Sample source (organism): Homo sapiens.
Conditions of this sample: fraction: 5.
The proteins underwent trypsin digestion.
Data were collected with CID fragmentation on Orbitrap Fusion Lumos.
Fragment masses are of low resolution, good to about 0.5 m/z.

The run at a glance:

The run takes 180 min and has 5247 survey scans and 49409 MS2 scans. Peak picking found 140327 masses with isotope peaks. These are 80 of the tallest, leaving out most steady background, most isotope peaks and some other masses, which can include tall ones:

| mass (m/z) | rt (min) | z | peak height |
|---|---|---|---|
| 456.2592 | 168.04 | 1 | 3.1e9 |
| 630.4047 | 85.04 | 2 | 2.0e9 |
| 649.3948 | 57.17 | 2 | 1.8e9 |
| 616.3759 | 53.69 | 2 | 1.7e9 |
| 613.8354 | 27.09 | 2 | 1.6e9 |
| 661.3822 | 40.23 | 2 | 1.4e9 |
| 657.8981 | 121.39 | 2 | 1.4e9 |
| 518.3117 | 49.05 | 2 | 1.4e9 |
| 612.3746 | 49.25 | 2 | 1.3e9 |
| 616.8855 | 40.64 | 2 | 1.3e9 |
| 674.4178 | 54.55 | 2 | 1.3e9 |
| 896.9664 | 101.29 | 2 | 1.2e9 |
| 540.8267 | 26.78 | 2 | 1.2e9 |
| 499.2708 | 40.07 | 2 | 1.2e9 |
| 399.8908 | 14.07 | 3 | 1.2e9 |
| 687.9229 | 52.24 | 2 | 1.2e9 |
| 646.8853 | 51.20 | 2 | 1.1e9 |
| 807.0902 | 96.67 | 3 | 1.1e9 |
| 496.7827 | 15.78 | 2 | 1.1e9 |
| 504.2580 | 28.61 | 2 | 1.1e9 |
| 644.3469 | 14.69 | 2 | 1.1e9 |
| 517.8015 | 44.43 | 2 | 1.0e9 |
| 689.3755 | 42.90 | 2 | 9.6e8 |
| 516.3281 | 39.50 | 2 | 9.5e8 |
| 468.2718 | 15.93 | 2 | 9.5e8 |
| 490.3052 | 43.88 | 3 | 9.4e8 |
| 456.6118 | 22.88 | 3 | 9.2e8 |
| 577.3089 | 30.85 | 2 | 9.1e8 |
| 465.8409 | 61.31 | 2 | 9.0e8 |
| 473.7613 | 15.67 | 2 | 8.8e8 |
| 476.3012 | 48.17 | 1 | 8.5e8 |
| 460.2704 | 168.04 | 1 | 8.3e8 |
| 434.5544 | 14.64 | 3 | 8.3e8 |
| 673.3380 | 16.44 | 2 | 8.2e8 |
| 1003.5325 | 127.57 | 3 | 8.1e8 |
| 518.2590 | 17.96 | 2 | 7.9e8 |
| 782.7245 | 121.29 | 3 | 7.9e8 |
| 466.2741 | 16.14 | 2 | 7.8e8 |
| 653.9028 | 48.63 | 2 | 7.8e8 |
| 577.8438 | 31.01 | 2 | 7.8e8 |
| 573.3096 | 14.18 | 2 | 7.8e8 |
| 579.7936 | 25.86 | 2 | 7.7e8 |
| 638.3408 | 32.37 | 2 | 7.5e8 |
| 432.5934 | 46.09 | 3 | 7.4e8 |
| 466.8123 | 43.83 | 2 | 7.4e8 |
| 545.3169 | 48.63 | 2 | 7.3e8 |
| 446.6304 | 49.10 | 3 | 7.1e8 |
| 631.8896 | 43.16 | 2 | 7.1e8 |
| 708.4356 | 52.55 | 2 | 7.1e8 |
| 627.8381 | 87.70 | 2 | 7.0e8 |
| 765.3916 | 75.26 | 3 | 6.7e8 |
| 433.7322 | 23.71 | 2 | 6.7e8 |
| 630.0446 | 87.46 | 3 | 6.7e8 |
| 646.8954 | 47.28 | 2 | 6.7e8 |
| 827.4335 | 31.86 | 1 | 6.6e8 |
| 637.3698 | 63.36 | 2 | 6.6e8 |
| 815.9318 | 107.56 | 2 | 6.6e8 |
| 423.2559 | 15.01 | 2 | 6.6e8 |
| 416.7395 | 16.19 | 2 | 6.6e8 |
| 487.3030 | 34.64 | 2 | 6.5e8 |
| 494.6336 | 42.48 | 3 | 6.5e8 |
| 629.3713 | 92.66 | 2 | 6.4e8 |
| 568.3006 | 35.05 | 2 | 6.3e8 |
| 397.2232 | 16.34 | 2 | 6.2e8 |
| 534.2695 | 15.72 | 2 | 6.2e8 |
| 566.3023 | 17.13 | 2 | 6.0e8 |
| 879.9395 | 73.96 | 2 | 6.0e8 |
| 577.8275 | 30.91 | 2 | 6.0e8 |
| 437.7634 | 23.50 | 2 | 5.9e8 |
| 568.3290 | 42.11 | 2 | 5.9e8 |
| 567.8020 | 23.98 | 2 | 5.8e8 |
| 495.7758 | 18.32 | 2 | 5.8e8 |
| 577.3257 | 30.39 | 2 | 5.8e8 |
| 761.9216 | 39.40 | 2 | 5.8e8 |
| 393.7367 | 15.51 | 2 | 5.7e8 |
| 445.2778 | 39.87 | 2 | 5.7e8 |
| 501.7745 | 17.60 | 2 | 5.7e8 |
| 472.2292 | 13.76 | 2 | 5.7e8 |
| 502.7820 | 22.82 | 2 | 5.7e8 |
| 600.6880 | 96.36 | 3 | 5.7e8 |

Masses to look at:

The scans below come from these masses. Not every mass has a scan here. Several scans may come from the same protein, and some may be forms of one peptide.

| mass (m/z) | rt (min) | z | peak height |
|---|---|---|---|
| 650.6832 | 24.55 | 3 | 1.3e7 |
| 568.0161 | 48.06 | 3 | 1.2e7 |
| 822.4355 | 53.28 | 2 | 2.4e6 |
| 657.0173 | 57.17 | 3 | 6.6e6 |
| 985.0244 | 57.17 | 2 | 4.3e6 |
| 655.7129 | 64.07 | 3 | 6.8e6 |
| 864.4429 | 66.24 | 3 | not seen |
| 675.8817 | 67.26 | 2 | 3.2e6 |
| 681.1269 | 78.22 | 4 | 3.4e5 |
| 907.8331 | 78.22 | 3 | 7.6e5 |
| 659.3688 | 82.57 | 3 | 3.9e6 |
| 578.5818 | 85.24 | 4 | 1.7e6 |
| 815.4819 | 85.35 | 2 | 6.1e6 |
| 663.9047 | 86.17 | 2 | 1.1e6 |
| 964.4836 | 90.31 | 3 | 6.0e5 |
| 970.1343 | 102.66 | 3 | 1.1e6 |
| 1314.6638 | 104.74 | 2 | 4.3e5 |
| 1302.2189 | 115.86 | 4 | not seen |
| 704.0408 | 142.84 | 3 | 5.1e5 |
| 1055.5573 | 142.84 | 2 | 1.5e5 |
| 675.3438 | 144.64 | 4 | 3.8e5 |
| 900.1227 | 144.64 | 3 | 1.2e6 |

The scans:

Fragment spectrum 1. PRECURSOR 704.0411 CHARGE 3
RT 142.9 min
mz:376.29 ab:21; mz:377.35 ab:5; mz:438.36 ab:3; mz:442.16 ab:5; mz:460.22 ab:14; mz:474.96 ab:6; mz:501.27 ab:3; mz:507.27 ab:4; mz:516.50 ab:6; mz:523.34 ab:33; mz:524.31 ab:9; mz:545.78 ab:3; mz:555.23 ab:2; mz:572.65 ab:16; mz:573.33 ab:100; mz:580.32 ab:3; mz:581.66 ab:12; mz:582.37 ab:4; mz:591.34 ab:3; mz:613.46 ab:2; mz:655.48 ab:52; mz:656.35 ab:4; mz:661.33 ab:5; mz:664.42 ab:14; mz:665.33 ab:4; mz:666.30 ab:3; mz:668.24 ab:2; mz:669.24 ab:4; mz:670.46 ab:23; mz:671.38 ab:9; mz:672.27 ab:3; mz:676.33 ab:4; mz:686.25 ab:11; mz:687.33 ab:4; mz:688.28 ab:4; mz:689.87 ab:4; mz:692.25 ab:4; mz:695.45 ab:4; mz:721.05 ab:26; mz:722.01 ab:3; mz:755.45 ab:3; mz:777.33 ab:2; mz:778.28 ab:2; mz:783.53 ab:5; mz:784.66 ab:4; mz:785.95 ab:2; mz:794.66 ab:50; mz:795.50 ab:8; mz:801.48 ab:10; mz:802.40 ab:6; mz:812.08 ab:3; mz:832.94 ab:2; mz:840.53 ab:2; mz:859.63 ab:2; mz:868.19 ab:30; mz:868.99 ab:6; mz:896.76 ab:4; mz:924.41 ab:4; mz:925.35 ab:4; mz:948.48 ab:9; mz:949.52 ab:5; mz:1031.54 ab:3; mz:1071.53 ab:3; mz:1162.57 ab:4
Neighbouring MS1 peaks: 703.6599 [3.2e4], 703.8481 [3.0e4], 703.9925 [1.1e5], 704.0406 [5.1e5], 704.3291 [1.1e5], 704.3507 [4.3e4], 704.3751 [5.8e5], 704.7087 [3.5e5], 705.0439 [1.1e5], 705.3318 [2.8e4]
Best match: [TMT6plex]-EAAYPNSSLFMFFK[TMT6plex] - 99%
Labelled peaks:
mz,ion
376.29,y1
377.35,y1 isotope
501.27,b3
523.34,y2
524.31,y2 isotope
581.66,b9^2+
655.48,b10^2+
664.42,b4
665.33,b4 isotope
670.46,y3
671.38,y3 isotope
721.05,b11^2+
794.66,b12^2+
801.48,y4
802.40,y4 isotope
868.19,b13^2+
948.48,y5
949.52,y5 isotope
1031.54,b8-H2O
1162.57,b9

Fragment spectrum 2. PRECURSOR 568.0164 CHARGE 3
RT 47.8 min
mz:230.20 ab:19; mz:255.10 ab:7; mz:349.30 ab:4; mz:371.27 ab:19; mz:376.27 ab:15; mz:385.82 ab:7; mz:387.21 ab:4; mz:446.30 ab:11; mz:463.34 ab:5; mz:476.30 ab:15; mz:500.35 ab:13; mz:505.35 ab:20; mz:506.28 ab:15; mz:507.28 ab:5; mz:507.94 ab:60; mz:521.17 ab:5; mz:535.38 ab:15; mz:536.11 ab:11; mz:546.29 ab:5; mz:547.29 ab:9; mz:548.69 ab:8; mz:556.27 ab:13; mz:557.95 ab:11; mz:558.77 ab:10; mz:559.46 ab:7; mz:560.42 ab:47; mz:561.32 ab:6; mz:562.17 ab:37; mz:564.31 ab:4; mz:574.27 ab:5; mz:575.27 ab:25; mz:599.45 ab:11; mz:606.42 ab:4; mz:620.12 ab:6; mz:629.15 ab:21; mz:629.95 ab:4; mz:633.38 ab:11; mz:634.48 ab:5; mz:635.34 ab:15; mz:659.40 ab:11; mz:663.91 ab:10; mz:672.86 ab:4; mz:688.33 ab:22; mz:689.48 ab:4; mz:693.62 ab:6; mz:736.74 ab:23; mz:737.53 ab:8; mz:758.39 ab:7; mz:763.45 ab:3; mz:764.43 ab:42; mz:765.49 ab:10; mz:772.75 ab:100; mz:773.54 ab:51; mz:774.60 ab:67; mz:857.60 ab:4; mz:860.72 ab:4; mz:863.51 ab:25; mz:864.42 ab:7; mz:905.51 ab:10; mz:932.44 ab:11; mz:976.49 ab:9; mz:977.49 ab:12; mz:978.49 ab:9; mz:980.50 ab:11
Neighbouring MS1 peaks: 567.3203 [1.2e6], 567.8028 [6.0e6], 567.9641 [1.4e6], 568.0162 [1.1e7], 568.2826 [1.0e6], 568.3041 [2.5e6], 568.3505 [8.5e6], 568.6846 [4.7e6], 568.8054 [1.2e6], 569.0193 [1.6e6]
Best match: [TMT6plex]-SEEIPK[TMT6plex]PSK[TMT6plex] - 99%
Labelled peaks:
mz,ion
376.27,y1
446.30,b2 or y2-NH3
463.34,y2
507.94,y5^2+
547.29,a3
560.42,y3
561.32,y3 isotope
562.17,prec-H2O^3+
564.31,y6^2+
575.27,b3
629.15,y7^2+
663.91,b8^2+
688.33,b4
689.48,b4 isotope
693.62,y8^2+

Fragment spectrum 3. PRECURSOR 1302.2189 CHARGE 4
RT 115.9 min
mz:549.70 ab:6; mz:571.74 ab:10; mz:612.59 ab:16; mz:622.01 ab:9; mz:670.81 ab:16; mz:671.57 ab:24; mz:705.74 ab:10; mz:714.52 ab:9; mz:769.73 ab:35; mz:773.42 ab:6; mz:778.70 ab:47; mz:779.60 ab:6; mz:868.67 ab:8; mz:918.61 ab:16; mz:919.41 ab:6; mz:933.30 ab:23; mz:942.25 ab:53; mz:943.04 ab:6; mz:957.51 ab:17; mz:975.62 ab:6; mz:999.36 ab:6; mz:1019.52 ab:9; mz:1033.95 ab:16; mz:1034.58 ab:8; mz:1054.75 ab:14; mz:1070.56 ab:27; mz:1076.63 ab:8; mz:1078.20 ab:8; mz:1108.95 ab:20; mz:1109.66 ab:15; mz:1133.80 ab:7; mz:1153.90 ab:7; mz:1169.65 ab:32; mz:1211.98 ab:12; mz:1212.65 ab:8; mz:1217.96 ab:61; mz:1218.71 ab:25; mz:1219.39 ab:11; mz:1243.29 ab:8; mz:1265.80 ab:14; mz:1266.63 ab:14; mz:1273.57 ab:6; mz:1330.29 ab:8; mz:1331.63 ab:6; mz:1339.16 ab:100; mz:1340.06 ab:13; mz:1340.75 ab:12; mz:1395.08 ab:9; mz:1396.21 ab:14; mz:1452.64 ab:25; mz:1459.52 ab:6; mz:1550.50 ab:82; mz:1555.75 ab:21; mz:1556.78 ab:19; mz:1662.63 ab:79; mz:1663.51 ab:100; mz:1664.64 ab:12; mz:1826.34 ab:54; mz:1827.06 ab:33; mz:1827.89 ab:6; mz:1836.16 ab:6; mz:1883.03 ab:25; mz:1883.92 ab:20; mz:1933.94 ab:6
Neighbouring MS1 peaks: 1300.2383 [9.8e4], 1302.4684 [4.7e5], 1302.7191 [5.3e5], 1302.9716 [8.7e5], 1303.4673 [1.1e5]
Best match: [TMT6plex]-K[TMT6plex]EPEVTVVSQPTEPQPVLIPSININSDSGENK[TMT6plex]EEIGSLSK[TMT6plex] - 90%
Labelled peaks:
mz,ion
571.74,b6^2+
670.81,b8^2+
714.52,b9^2+
778.70,b10^2+
918.61,y13^2+
942.25,b4 or b13^2+
1019.52,y15^2+
1054.75,b15^2+
1076.63,y16^2+
1217.96,y30^3+
1265.80,b19^2+
1339.16,y21^2+
1340.75,b8
1395.08,y22^2+
1555.75,b10
1556.78,b10 isotope
1662.63,y27^2+
1826.34,y30^2+
1883.03,b13
1883.92,b13 isotope

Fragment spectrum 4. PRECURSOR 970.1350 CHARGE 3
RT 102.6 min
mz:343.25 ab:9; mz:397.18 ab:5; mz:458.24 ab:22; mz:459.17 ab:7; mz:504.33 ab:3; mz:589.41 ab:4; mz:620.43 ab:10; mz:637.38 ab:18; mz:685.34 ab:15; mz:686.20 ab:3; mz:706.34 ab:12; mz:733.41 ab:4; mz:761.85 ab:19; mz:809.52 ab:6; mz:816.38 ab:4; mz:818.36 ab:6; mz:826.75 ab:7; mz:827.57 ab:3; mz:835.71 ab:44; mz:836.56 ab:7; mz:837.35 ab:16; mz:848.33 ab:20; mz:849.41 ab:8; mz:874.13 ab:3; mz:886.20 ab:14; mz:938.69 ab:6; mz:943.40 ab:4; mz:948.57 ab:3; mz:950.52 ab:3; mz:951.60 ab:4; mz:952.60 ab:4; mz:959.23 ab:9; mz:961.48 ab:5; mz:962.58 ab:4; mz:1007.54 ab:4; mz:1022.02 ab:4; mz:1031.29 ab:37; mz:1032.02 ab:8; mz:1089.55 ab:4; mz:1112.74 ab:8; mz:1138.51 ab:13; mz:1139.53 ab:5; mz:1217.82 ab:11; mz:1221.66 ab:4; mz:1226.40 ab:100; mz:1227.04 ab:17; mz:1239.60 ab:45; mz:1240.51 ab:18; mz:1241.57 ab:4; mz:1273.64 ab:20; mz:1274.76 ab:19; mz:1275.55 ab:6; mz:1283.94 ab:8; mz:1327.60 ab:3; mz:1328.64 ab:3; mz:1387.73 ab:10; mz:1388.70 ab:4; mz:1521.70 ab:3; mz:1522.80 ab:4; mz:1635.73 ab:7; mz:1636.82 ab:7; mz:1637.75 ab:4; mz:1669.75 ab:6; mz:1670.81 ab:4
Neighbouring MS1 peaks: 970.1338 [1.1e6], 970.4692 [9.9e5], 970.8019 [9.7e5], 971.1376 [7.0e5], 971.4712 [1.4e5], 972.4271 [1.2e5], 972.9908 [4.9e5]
Best match: [TMT6plex]-GAVFEGC[Carbamidomethyl]GMTPNANPSQIYNIDPAR - 99%
Labelled peaks:
mz,ion
343.25,y3
458.24,y4
459.17,y4 isotope
620.43,b10^2+
637.38,y11^2+
685.34,y6
686.20,y6 isotope
733.41,b5
761.85,b13^2+
809.52,b14-H2O^2+
818.36,b14^2+
835.71,y15^2+
848.33,y7
849.41,y7 isotope
886.20,y16^2+
950.52,b7
951.60,y17^2+
961.48,y8
962.58,y8 isotope
1007.54,b8
1022.02,b18-H2O^2+
1031.29,b18^2+
1089.55,y9
1112.74,b19^2+
1138.51,b9
1139.53,b9 isotope
1227.04,y22^2+
1239.60,b10
1240.51,b10 isotope
1273.64,y11
1274.76,y11 isotope
1283.94,b22^2+
1387.73,y12
1388.70,y12 isotope
1521.70,b13
1635.73,b14
1636.82,b14 isotope
1669.75,y15
1670.81,y15 isotope

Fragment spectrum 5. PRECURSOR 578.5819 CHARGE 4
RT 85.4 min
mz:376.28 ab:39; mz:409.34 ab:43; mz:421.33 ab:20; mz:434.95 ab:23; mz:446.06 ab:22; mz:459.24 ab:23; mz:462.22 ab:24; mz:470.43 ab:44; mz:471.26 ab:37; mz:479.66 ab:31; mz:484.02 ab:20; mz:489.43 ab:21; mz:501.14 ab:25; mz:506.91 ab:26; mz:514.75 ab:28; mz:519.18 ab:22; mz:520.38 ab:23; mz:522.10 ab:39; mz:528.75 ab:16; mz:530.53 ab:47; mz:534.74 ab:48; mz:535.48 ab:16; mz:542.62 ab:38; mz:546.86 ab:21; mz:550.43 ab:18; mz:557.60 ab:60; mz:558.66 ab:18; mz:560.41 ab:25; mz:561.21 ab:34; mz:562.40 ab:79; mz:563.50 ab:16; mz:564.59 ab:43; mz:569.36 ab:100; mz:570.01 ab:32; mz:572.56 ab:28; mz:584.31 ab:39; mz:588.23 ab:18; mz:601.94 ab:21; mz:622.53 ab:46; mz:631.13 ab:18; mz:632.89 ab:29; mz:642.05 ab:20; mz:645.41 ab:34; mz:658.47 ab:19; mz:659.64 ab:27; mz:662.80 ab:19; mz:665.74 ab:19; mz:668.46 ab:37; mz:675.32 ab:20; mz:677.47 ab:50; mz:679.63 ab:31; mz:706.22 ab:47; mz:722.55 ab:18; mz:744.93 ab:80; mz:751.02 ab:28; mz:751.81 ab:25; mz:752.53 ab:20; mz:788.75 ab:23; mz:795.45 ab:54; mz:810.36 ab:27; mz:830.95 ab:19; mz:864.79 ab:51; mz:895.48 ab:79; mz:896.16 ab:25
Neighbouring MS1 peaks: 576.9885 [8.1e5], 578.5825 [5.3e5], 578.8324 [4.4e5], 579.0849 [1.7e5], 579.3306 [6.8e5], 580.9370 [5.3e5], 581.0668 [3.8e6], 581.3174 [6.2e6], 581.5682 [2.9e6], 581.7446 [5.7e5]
Best match: [TMT6plex]-IQIPAAPIREEAAAEIPHR - 99%
Labelled peaks:
mz,ion
409.34,y3
522.10,y4
584.31,b3
744.93,y13^2+
752.53,b5
795.45,b13^2+
830.95,b14^2+
864.79,y16^2+
895.48,b15^2+

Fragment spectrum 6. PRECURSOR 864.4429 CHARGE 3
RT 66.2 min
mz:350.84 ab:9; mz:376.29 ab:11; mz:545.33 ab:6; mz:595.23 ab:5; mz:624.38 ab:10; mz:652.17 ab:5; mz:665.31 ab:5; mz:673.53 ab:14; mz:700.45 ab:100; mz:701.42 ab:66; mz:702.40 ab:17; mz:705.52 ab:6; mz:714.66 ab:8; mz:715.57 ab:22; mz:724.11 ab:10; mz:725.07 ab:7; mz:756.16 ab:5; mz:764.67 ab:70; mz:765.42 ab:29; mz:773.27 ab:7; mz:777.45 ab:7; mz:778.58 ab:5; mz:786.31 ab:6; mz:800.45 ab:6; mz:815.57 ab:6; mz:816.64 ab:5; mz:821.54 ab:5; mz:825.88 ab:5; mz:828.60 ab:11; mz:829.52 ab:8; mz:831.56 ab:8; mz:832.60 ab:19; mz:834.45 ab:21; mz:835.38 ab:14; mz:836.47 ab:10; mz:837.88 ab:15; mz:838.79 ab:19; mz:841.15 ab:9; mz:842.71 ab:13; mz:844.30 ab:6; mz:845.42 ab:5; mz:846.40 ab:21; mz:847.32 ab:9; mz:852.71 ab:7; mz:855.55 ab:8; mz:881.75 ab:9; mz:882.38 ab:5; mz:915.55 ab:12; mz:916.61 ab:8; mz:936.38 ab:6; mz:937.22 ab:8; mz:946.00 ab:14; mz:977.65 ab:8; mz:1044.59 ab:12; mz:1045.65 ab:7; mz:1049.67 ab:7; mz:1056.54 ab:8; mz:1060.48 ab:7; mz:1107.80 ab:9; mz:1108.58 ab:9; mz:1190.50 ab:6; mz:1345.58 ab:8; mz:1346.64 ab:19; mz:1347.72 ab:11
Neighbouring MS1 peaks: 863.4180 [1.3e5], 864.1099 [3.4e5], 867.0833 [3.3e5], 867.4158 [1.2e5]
Best match: unknown

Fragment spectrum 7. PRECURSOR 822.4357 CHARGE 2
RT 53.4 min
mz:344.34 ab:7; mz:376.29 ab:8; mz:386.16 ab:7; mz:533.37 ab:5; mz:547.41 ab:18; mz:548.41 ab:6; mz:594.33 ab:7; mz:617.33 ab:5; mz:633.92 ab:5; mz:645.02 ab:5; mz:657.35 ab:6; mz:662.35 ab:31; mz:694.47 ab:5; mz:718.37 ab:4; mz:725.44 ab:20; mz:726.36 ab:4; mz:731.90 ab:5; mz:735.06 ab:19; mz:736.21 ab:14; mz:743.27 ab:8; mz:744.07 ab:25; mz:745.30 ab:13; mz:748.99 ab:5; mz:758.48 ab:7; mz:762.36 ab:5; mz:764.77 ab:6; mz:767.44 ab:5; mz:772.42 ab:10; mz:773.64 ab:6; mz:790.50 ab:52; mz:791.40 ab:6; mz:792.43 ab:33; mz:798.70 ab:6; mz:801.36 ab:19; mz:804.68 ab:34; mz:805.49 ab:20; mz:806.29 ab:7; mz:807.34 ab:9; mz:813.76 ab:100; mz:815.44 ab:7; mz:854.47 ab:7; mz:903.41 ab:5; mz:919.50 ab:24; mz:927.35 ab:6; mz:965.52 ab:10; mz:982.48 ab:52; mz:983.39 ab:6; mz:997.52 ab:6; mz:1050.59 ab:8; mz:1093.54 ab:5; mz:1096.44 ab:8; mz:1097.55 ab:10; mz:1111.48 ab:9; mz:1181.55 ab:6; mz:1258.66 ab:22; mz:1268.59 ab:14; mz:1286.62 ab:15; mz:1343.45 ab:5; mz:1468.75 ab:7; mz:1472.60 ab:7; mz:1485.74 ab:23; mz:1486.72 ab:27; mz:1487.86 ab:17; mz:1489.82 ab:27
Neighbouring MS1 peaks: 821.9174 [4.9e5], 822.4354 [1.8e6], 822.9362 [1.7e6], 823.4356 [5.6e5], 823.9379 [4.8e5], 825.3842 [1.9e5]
Best match: [TMT6plex]-RFEQEMMSK[TMT6plex] - 99%
Labelled peaks:
mz,ion
376.29,y1
386.16,b1
533.37,b2
547.41,y7-H2O^2+
594.33,y3
662.35,b3
725.44,y4
726.36,y4 isotope
772.42,b4-H2O
790.50,b4
791.40,b4 isotope
813.76,prec-H2O^2+
854.47,y5
919.50,b5
965.52,y6-NH3
982.48,y6
983.39,y6 isotope
1050.59,b6
1093.54,y7-H2O
1111.48,y7
1181.55,b7
1258.66,y8
1268.59,b8

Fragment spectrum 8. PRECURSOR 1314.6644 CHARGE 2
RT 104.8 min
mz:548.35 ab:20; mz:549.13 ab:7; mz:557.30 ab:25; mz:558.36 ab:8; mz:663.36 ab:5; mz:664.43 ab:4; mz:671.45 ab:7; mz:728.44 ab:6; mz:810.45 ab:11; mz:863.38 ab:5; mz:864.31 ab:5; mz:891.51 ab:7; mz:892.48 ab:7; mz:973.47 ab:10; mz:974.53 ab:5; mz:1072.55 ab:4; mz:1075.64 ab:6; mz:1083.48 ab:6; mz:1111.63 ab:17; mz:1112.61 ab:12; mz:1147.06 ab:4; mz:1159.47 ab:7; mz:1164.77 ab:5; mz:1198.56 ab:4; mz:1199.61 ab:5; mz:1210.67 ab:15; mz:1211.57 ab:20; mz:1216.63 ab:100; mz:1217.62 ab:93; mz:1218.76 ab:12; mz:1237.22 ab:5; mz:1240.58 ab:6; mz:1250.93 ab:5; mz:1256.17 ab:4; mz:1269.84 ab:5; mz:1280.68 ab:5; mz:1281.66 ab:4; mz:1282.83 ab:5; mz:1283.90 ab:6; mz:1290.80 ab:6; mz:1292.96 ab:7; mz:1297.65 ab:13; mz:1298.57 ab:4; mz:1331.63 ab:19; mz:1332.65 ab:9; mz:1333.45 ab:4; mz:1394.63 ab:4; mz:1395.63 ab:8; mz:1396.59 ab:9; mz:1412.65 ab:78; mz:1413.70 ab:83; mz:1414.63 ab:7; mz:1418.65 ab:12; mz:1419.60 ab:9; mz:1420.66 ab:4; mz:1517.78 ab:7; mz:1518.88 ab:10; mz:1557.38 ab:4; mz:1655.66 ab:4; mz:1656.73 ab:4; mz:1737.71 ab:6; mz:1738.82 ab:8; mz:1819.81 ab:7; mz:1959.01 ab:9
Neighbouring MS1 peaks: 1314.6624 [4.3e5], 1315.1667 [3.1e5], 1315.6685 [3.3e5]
Best match: [TMT6plex]-IVDNGYGYVSN[Deamidated]GSVYFDTAK[TMT6plex] - 99%
Labelled peaks:
mz,ion
548.35,y3
557.30,b3
558.36,b3 isotope
663.36,y4
671.45,b4
728.44,b5
810.45,y5
863.38,a6
891.51,b6
973.47,y6
974.53,y6 isotope
1072.55,y7
1083.48,a8
1111.63,b8
1112.61,b8 isotope
1159.47,y8
1198.56,y9-H2O
1199.61,y9-NH3
1210.67,b9
1216.63,y9
1217.62,y9 isotope
1280.68,b10-NH3
1281.66,b10-NH3 isotope
1297.65,b10
1298.57,b10 isotope
1331.63,y10
1332.65,y10 isotope
1394.63,b11-H2O
1395.63,b11-NH3
1412.65,b11
1413.70,b11 isotope
1418.65,y11
1419.60,y11 isotope
1517.78,y12
1655.66,b14
1656.73,b14 isotope
1737.71,y14
1738.82,y14 isotope

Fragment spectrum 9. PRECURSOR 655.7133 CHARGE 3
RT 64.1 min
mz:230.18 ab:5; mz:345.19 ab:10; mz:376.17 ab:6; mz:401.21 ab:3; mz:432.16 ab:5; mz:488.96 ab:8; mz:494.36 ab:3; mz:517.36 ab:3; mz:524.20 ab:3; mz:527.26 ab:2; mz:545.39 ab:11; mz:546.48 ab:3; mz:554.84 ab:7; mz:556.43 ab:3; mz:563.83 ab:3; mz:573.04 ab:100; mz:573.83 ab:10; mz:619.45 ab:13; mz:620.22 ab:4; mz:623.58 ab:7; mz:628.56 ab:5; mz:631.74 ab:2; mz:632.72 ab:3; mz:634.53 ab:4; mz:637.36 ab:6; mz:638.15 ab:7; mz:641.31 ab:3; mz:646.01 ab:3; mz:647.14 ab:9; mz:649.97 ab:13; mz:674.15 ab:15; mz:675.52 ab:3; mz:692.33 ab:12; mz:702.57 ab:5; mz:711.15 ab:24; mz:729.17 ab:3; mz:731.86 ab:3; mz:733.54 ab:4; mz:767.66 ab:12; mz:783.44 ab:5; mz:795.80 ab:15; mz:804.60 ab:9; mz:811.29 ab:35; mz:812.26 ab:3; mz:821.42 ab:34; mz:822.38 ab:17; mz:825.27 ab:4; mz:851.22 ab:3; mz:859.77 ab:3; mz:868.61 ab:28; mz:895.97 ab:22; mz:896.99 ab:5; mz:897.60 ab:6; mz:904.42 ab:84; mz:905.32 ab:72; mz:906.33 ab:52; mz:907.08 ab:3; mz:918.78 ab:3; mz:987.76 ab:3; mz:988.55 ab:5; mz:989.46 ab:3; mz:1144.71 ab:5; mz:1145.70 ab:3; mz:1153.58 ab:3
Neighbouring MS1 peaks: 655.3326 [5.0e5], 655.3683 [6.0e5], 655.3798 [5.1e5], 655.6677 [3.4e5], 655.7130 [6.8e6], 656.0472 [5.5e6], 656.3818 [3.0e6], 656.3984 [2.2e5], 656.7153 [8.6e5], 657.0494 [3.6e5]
Best match: [TMT6plex]-DSIFEPAK[TMT6plex]GGEK[TMT6plex] - 99%
Labelled peaks:
mz,ion
345.19,b1
376.17,y1
432.16,b2
488.96,y5^2+
517.36,a3
527.26,b3-H2O
545.39,b3
546.48,b3 isotope
573.04,y7^2+
619.45,y4
637.36,y8^2+
649.97,prec-H2O^3+
674.15,b8^2+
692.33,b4
711.15,y9^2+
767.66,y10^2+
795.80,b11^2+
811.29,y11^2+
821.42,b5
822.38,b5 isotope
1144.71,y7
1145.70,y7 isotope

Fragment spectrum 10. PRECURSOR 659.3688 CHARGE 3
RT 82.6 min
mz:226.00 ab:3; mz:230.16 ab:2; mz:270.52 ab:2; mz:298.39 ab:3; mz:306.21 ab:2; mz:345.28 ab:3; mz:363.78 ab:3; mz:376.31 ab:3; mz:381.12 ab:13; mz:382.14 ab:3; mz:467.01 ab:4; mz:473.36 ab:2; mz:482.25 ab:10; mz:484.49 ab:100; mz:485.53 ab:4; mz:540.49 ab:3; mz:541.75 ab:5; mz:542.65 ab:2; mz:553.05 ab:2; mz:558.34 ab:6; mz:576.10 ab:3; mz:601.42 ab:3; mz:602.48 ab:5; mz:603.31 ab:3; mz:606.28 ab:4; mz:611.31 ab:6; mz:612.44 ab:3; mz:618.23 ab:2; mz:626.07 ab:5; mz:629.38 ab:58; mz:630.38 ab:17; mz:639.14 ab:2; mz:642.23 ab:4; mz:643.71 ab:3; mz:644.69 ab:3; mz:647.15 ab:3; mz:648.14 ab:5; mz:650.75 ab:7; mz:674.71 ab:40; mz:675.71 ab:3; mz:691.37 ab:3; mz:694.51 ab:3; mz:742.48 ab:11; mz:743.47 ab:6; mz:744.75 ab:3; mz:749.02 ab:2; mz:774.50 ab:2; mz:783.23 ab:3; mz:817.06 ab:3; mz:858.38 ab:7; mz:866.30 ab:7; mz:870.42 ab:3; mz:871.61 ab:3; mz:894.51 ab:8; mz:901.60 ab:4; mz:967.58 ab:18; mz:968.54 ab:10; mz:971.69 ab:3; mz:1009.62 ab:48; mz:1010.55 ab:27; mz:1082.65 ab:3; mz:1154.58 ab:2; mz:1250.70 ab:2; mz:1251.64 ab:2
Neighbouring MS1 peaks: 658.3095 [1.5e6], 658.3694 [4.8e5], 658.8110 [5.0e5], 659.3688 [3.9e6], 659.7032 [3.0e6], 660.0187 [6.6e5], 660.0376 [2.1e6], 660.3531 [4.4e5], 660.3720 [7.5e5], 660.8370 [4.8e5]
Best match: [TMT6plex]-QLSAPPADPQLFHVAR - 95%
Labelled peaks:
mz,ion
345.28,y3
482.25,y4
484.49,y8^2+
541.75,y9^2+
558.34,b3
601.42,a4
626.07,y11^2+
629.38,y5 or b4
674.71,y12^2+ or b11^2+
742.48,y6
743.47,y6 isotope
870.42,y7
894.51,b7
901.60,b15^2+
967.58,y8
968.54,y8 isotope
1009.62,b8
1010.55,b8 isotope
1082.65,y9
1250.70,y11

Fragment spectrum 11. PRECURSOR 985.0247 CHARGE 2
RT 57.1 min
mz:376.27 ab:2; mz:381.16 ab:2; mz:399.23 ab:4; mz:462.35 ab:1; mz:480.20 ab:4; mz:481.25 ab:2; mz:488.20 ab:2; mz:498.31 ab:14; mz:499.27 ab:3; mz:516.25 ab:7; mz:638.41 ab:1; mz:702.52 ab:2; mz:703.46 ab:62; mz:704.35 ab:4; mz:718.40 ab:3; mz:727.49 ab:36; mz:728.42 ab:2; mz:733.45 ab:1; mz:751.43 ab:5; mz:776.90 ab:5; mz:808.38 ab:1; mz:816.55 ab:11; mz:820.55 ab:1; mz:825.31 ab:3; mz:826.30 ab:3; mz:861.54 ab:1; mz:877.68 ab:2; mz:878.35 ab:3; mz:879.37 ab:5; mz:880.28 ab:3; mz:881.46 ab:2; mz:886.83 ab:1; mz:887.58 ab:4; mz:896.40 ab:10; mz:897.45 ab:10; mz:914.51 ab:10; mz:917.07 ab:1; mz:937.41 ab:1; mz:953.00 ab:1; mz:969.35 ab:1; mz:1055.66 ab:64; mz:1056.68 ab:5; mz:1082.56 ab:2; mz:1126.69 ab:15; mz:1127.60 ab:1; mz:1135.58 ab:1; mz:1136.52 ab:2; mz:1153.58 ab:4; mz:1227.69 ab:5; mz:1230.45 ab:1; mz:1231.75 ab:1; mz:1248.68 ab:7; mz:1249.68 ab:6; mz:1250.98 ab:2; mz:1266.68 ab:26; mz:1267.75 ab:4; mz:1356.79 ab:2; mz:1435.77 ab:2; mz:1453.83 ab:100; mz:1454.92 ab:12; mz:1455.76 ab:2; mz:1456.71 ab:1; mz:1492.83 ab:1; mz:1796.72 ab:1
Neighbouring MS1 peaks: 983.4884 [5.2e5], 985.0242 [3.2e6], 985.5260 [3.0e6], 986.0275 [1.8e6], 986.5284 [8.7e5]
Best match: NTNSVPETAPAAIPETK[TMT6plex] - 99%
Labelled peaks:
mz,ion
376.27,y1
399.23,b4-H2O
498.31,b5-H2O
516.25,b5
703.46,y4
704.35,y4 isotope
718.40,y12-H2O^2+
727.49,y12^2+
776.90,y13^2+
816.55,y5
825.31,b8-H2O
826.30,b8-NH3
887.58,y6
896.40,b9-H2O
897.45,b9-NH3
914.51,b9
1055.66,y8
1056.68,y8 isotope
1082.56,b11
1126.69,y9
1127.60,y9 isotope
1135.58,b12-H2O
1153.58,b12
1227.69,y10
1248.68,b13-H2O
1266.68,b13
1267.75,b13 isotope
1435.77,y12-H2O
1453.83,y12
1454.92,y12 isotope

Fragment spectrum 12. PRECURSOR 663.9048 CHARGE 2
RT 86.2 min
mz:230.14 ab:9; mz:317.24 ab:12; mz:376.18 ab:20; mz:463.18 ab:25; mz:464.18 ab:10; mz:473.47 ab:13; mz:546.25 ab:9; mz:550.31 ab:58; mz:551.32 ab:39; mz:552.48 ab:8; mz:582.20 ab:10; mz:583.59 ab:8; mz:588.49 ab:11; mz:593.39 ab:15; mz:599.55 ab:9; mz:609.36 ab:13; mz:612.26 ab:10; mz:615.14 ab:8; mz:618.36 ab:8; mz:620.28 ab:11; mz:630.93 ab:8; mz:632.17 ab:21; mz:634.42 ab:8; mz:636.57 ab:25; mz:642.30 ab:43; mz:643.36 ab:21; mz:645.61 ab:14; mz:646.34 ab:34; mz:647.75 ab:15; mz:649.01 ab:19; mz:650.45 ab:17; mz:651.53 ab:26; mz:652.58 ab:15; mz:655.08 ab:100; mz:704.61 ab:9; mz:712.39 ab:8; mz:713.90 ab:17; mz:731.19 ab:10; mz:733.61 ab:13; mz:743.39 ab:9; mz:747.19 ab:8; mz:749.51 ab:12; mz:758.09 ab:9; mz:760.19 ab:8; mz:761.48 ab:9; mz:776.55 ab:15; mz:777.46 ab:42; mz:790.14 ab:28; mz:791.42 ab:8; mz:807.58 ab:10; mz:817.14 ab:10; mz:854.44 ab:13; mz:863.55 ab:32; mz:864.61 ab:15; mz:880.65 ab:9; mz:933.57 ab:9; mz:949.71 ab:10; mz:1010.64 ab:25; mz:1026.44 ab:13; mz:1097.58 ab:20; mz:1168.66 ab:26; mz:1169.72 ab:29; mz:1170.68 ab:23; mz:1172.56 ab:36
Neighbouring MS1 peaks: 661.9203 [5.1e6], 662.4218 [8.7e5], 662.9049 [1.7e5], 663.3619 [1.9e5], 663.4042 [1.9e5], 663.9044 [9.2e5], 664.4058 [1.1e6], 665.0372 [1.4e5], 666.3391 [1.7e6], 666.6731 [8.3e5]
Best match: [TMT6plex]-SFSLLSSK[TMT6plex] - 99%
Labelled peaks:
mz,ion
317.24,b1
376.18,y1
463.18,y2
550.31,y3
646.34,b4-H2O or y4-NH3
655.08,prec-H2O^2+
749.51,a5
776.55,y5
777.46,b5
863.55,y6
864.61,y6 isotope
933.57,b7-H2O
1010.64,y7

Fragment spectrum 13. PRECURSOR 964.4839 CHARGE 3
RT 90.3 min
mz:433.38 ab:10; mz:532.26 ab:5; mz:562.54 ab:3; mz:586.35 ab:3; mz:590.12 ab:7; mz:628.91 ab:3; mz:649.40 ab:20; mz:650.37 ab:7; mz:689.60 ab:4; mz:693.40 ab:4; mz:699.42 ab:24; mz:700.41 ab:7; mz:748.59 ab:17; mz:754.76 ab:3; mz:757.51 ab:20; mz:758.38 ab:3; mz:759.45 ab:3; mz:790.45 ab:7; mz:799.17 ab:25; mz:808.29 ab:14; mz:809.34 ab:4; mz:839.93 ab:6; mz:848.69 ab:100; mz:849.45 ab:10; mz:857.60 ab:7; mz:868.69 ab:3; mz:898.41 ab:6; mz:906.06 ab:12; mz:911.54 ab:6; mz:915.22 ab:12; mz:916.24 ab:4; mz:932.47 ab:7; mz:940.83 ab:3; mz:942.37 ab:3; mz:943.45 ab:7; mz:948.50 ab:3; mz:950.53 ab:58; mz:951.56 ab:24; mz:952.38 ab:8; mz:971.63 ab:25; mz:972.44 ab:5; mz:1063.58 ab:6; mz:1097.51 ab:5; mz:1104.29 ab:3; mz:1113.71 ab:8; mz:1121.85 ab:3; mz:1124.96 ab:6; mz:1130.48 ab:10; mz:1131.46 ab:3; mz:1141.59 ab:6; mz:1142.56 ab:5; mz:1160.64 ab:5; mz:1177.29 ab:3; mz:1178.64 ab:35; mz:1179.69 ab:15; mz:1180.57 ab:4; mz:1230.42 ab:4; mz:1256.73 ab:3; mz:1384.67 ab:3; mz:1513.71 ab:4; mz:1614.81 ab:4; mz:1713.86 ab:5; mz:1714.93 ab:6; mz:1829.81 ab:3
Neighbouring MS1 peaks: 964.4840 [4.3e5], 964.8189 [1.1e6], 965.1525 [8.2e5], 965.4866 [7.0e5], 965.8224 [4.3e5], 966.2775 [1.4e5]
Best match: [TMT6plex]-LENLPDTEDQETVDIN[Deamidated]SVSEGK[TMT6plex] - 98%
Labelled peaks:
mz,ion
433.38,y2
586.35,b3
649.40,y4
650.37,y4 isotope
699.42,b4
700.41,b4 isotope
748.59,y5 or b11-H2O^2+
757.51,b11^2+
799.17,b12-H2O^2+
808.29,b12^2+
848.69,b13-H2O^2+
857.60,b13^2+
906.06,b14-H2O^2+
911.54,b6
915.22,b14^2+
932.47,y7-H2O
950.53,y7
951.56,y7 isotope
971.63,b15^2+
1063.58,y8
1141.59,b8
1160.64,y9-H2O
1178.64,y9
1179.69,y9 isotope
1256.73,b9
1384.67,b10
1513.71,b11
1614.81,b12
1713.86,b13
1714.93,b13 isotope

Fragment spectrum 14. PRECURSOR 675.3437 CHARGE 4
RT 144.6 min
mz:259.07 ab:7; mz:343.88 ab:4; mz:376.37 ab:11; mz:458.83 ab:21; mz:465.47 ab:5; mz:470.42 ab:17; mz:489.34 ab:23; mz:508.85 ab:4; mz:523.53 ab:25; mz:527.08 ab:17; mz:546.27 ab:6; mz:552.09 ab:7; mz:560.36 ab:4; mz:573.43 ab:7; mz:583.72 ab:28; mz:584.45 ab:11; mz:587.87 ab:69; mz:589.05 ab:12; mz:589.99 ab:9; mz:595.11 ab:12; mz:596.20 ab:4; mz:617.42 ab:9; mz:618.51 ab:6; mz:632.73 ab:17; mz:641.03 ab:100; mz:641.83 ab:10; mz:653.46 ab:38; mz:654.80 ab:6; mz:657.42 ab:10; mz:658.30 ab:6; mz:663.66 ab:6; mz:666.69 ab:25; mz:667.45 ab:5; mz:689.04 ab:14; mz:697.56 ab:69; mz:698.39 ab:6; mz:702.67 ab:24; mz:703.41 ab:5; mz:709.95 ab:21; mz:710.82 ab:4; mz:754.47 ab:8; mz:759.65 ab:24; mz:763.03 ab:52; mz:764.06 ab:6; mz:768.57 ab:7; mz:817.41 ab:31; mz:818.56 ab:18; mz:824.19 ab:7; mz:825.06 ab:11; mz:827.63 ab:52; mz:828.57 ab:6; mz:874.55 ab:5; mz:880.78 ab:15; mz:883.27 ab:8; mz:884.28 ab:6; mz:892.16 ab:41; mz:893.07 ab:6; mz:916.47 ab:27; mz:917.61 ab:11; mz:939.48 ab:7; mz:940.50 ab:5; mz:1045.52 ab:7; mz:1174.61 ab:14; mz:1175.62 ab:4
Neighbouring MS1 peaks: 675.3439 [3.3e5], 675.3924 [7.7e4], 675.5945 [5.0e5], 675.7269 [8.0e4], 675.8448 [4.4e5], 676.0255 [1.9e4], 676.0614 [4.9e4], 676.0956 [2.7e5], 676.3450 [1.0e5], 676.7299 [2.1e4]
Best match: [TMT6plex]-ETIEDVEEMLNNLPGVTSVHSR - 99%
Labelled peaks:
mz,ion
343.88,y6^2+
458.83,b6^2+
470.42,y9^2+
523.53,b7^2+
527.08,y10^2+
573.43,b3
583.72,y11^2+
587.87,b8^2+
595.11,y16^3+
641.03,y12^2+
653.46,b9^2+
666.69,y18^3+
697.56,y13^2+
763.03,y14^2+
817.41,b5
818.56,b5 isotope
827.63,y15^2+
880.78,b13^2+
892.16,y16^2+
916.47,b6
917.61,b6 isotope
939.48,y9
940.50,y9 isotope
1045.52,b7
1174.61,b8
1175.62,b8 isotope

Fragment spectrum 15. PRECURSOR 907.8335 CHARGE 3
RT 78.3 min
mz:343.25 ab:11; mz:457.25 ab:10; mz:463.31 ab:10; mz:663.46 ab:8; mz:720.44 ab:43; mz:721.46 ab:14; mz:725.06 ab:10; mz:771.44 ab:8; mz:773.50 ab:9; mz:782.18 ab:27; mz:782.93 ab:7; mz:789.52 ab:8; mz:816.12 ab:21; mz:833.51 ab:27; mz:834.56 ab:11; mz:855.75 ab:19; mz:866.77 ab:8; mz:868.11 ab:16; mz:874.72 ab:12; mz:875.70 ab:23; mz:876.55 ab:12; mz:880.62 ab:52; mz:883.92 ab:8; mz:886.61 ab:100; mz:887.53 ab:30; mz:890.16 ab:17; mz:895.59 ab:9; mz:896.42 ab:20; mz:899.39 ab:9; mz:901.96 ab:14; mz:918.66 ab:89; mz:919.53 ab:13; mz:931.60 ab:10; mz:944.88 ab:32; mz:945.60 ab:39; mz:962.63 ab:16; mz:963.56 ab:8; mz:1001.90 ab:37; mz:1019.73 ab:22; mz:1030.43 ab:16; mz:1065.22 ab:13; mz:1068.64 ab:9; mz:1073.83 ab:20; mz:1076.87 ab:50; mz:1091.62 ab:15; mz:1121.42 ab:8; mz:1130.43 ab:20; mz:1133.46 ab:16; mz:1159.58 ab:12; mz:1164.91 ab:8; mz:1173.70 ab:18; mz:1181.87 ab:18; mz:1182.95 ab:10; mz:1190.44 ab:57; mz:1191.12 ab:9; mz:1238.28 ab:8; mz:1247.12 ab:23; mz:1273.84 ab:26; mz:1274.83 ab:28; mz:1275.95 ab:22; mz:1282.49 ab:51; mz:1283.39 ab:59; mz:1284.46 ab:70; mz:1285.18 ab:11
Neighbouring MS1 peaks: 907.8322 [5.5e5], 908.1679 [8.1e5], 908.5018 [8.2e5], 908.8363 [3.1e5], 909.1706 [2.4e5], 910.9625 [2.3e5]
Compared with scan 3, the neutral mass is about 2484.37 Da lighter. Recurring here: scan 3's y13^2+, y15^2+ and y16^2+.
Best match: [TMT6plex]-ININSDSGENK[TMT6plex]EEIGSLSK[TMT6plex] - 99%
Labelled peaks:
mz,ion
343.25,b1
457.25,b2
463.31,y2
663.46,y4
720.44,y5
721.46,y5 isotope
725.06,y9^2+
771.44,b5
782.18,y10^2+
816.12,b11^2+
833.51,y6
834.56,y6 isotope
880.62,b12^2+
886.61,b6
887.53,b6 isotope
901.96,prec-H2O^3+
918.66,y13^2+
944.88,b13^2+
962.63,y7
963.56,y7 isotope
1001.90,b14^2+
1019.73,y15^2+
1030.43,b15^2+ or b8
1073.83,b16^2+
1076.87,y16^2+
1091.62,y8
1121.42,b17-H2O^2+
1130.43,b17^2+
1133.46,y17^2+
1159.58,b9
1173.70,b18^2+
1190.44,y18^2+
1273.84,b10

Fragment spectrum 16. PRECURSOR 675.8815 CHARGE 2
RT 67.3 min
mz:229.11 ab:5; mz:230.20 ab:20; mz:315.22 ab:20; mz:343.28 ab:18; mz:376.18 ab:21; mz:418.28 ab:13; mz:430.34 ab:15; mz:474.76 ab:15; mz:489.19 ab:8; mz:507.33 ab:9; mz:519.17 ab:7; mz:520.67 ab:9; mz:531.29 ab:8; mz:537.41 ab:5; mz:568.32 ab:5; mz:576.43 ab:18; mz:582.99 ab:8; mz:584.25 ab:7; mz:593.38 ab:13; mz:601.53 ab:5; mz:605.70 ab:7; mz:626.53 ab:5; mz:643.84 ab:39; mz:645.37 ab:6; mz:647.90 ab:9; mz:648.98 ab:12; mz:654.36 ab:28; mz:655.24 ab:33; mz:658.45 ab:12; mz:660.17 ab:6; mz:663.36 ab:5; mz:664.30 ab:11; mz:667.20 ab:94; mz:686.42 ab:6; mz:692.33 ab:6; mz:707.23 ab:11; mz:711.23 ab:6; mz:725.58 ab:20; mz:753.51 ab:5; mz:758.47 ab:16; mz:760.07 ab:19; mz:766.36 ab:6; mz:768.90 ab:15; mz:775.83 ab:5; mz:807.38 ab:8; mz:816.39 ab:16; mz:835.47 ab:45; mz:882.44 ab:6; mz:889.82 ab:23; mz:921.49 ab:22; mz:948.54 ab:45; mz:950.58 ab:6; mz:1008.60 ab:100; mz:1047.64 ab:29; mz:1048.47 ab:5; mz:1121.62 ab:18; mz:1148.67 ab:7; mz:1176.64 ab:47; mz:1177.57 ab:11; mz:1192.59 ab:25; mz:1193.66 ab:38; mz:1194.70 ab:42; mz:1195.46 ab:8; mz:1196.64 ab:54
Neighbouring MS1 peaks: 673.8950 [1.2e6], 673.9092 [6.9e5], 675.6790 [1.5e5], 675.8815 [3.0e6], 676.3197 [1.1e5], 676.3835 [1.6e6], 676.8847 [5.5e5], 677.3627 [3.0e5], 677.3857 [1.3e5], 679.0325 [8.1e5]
Best match: [TMT6plex]-LSYNQLVER - 99%
Labelled peaks:
mz,ion
315.22,a1
343.28,b1
430.34,b2
593.38,b3
626.53,y5-H2O
667.20,prec-H2O^2+
758.47,y6
807.38,a5
835.47,b5
921.49,y7
948.54,b6
1008.60,y8
1047.64,b7
1048.47,b7 isotope
1148.67,a8
1176.64,b8
1177.57,b8 isotope

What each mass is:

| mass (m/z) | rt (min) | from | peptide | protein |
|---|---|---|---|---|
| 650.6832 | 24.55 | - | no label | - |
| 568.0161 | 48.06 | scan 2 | [TMT6plex]-SEEIPK[TMT6plex]PSK[TMT6plex] | PIR |
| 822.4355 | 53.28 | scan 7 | [TMT6plex]-RFEQEMMSK[TMT6plex] | SLK |
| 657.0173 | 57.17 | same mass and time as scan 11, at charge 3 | NTNSVPETAPAAIPETK[TMT6plex] | ADAR |
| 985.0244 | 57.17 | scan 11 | NTNSVPETAPAAIPETK[TMT6plex] | ADAR |
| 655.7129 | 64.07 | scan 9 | [TMT6plex]-DSIFEPAK[TMT6plex]GGEK[TMT6plex] | ADAR |
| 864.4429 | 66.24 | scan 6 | no label | - |
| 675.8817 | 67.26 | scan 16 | [TMT6plex]-LSYNQLVER | MINDY1 |
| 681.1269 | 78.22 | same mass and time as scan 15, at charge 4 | [TMT6plex]-ININSDSGENK[TMT6plex]EEIGSLSK[TMT6plex] | SLK |
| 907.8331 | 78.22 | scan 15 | [TMT6plex]-ININSDSGENK[TMT6plex]EEIGSLSK[TMT6plex] | SLK |
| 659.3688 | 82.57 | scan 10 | [TMT6plex]-QLSAPPADPQLFHVAR | CARS1 |
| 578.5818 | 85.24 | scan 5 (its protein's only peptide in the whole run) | [TMT6plex]-IQIPAAPIREEAAAEIPHR | EXTL3 (rests on one peptide) |
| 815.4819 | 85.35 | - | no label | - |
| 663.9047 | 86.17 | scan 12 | [TMT6plex]-SFSLLSSK[TMT6plex] | ATP6V0A2 |
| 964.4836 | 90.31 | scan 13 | [TMT6plex]-LENLPDTEDQETVDIN[Deamidated]SVSEGK[TMT6plex] | SLK |
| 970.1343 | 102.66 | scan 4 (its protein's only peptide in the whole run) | [TMT6plex]-GAVFEGC[Carbamidomethyl]GMTPNANPSQIYNIDPAR | SARS2 (rests on one peptide) |
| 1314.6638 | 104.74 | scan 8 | [TMT6plex]-IVDNGYGYVSN[Deamidated]GSVYFDTAK[TMT6plex] | CARS1 (or a close relative) |
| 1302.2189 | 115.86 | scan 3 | [TMT6plex]-K[TMT6plex]EPEVTVVSQPTEPQPVLIPSININSDSGENK[TMT6plex]EEIGSLSK[TMT6plex] | SLK |
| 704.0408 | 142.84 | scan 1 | [TMT6plex]-EAAYPNSSLFMFFK[TMT6plex] | TTC39C |
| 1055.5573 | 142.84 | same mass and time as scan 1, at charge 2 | [TMT6plex]-EAAYPNSSLFMFFK[TMT6plex] | TTC39C |
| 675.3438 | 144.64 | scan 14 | [TMT6plex]-ETIEDVEEMLNNLPGVTSVHSR | PSMD13 |
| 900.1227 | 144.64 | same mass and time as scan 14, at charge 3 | [TMT6plex]-ETIEDVEEMLNNLPGVTSVHSR | PSMD13 |

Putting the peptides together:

- Scans 3, 7, 13 and 15: 4 peptides of STE20-like serine/threonine-protein kinase (SLK, Q9H2G2). These scans cover residues 430-451, 692-731 and 862-870 of its 1235 residues.
- Scans 8 and 10: 2 peptides of Isoform 3 of Cysteine--tRNA ligase, cytoplasmic (CARS1, P49589-3). These scans cover residues 53-68 and 338-357 of its 831 residues. 1 of the peptides could also come from a close relative.
- Scans 9 and 11: 2 peptides of Double-stranded RNA-specific adenosine deaminase (ADAR, P55265). These scans cover residues 368-384 and 937-948 of its 1226 residues.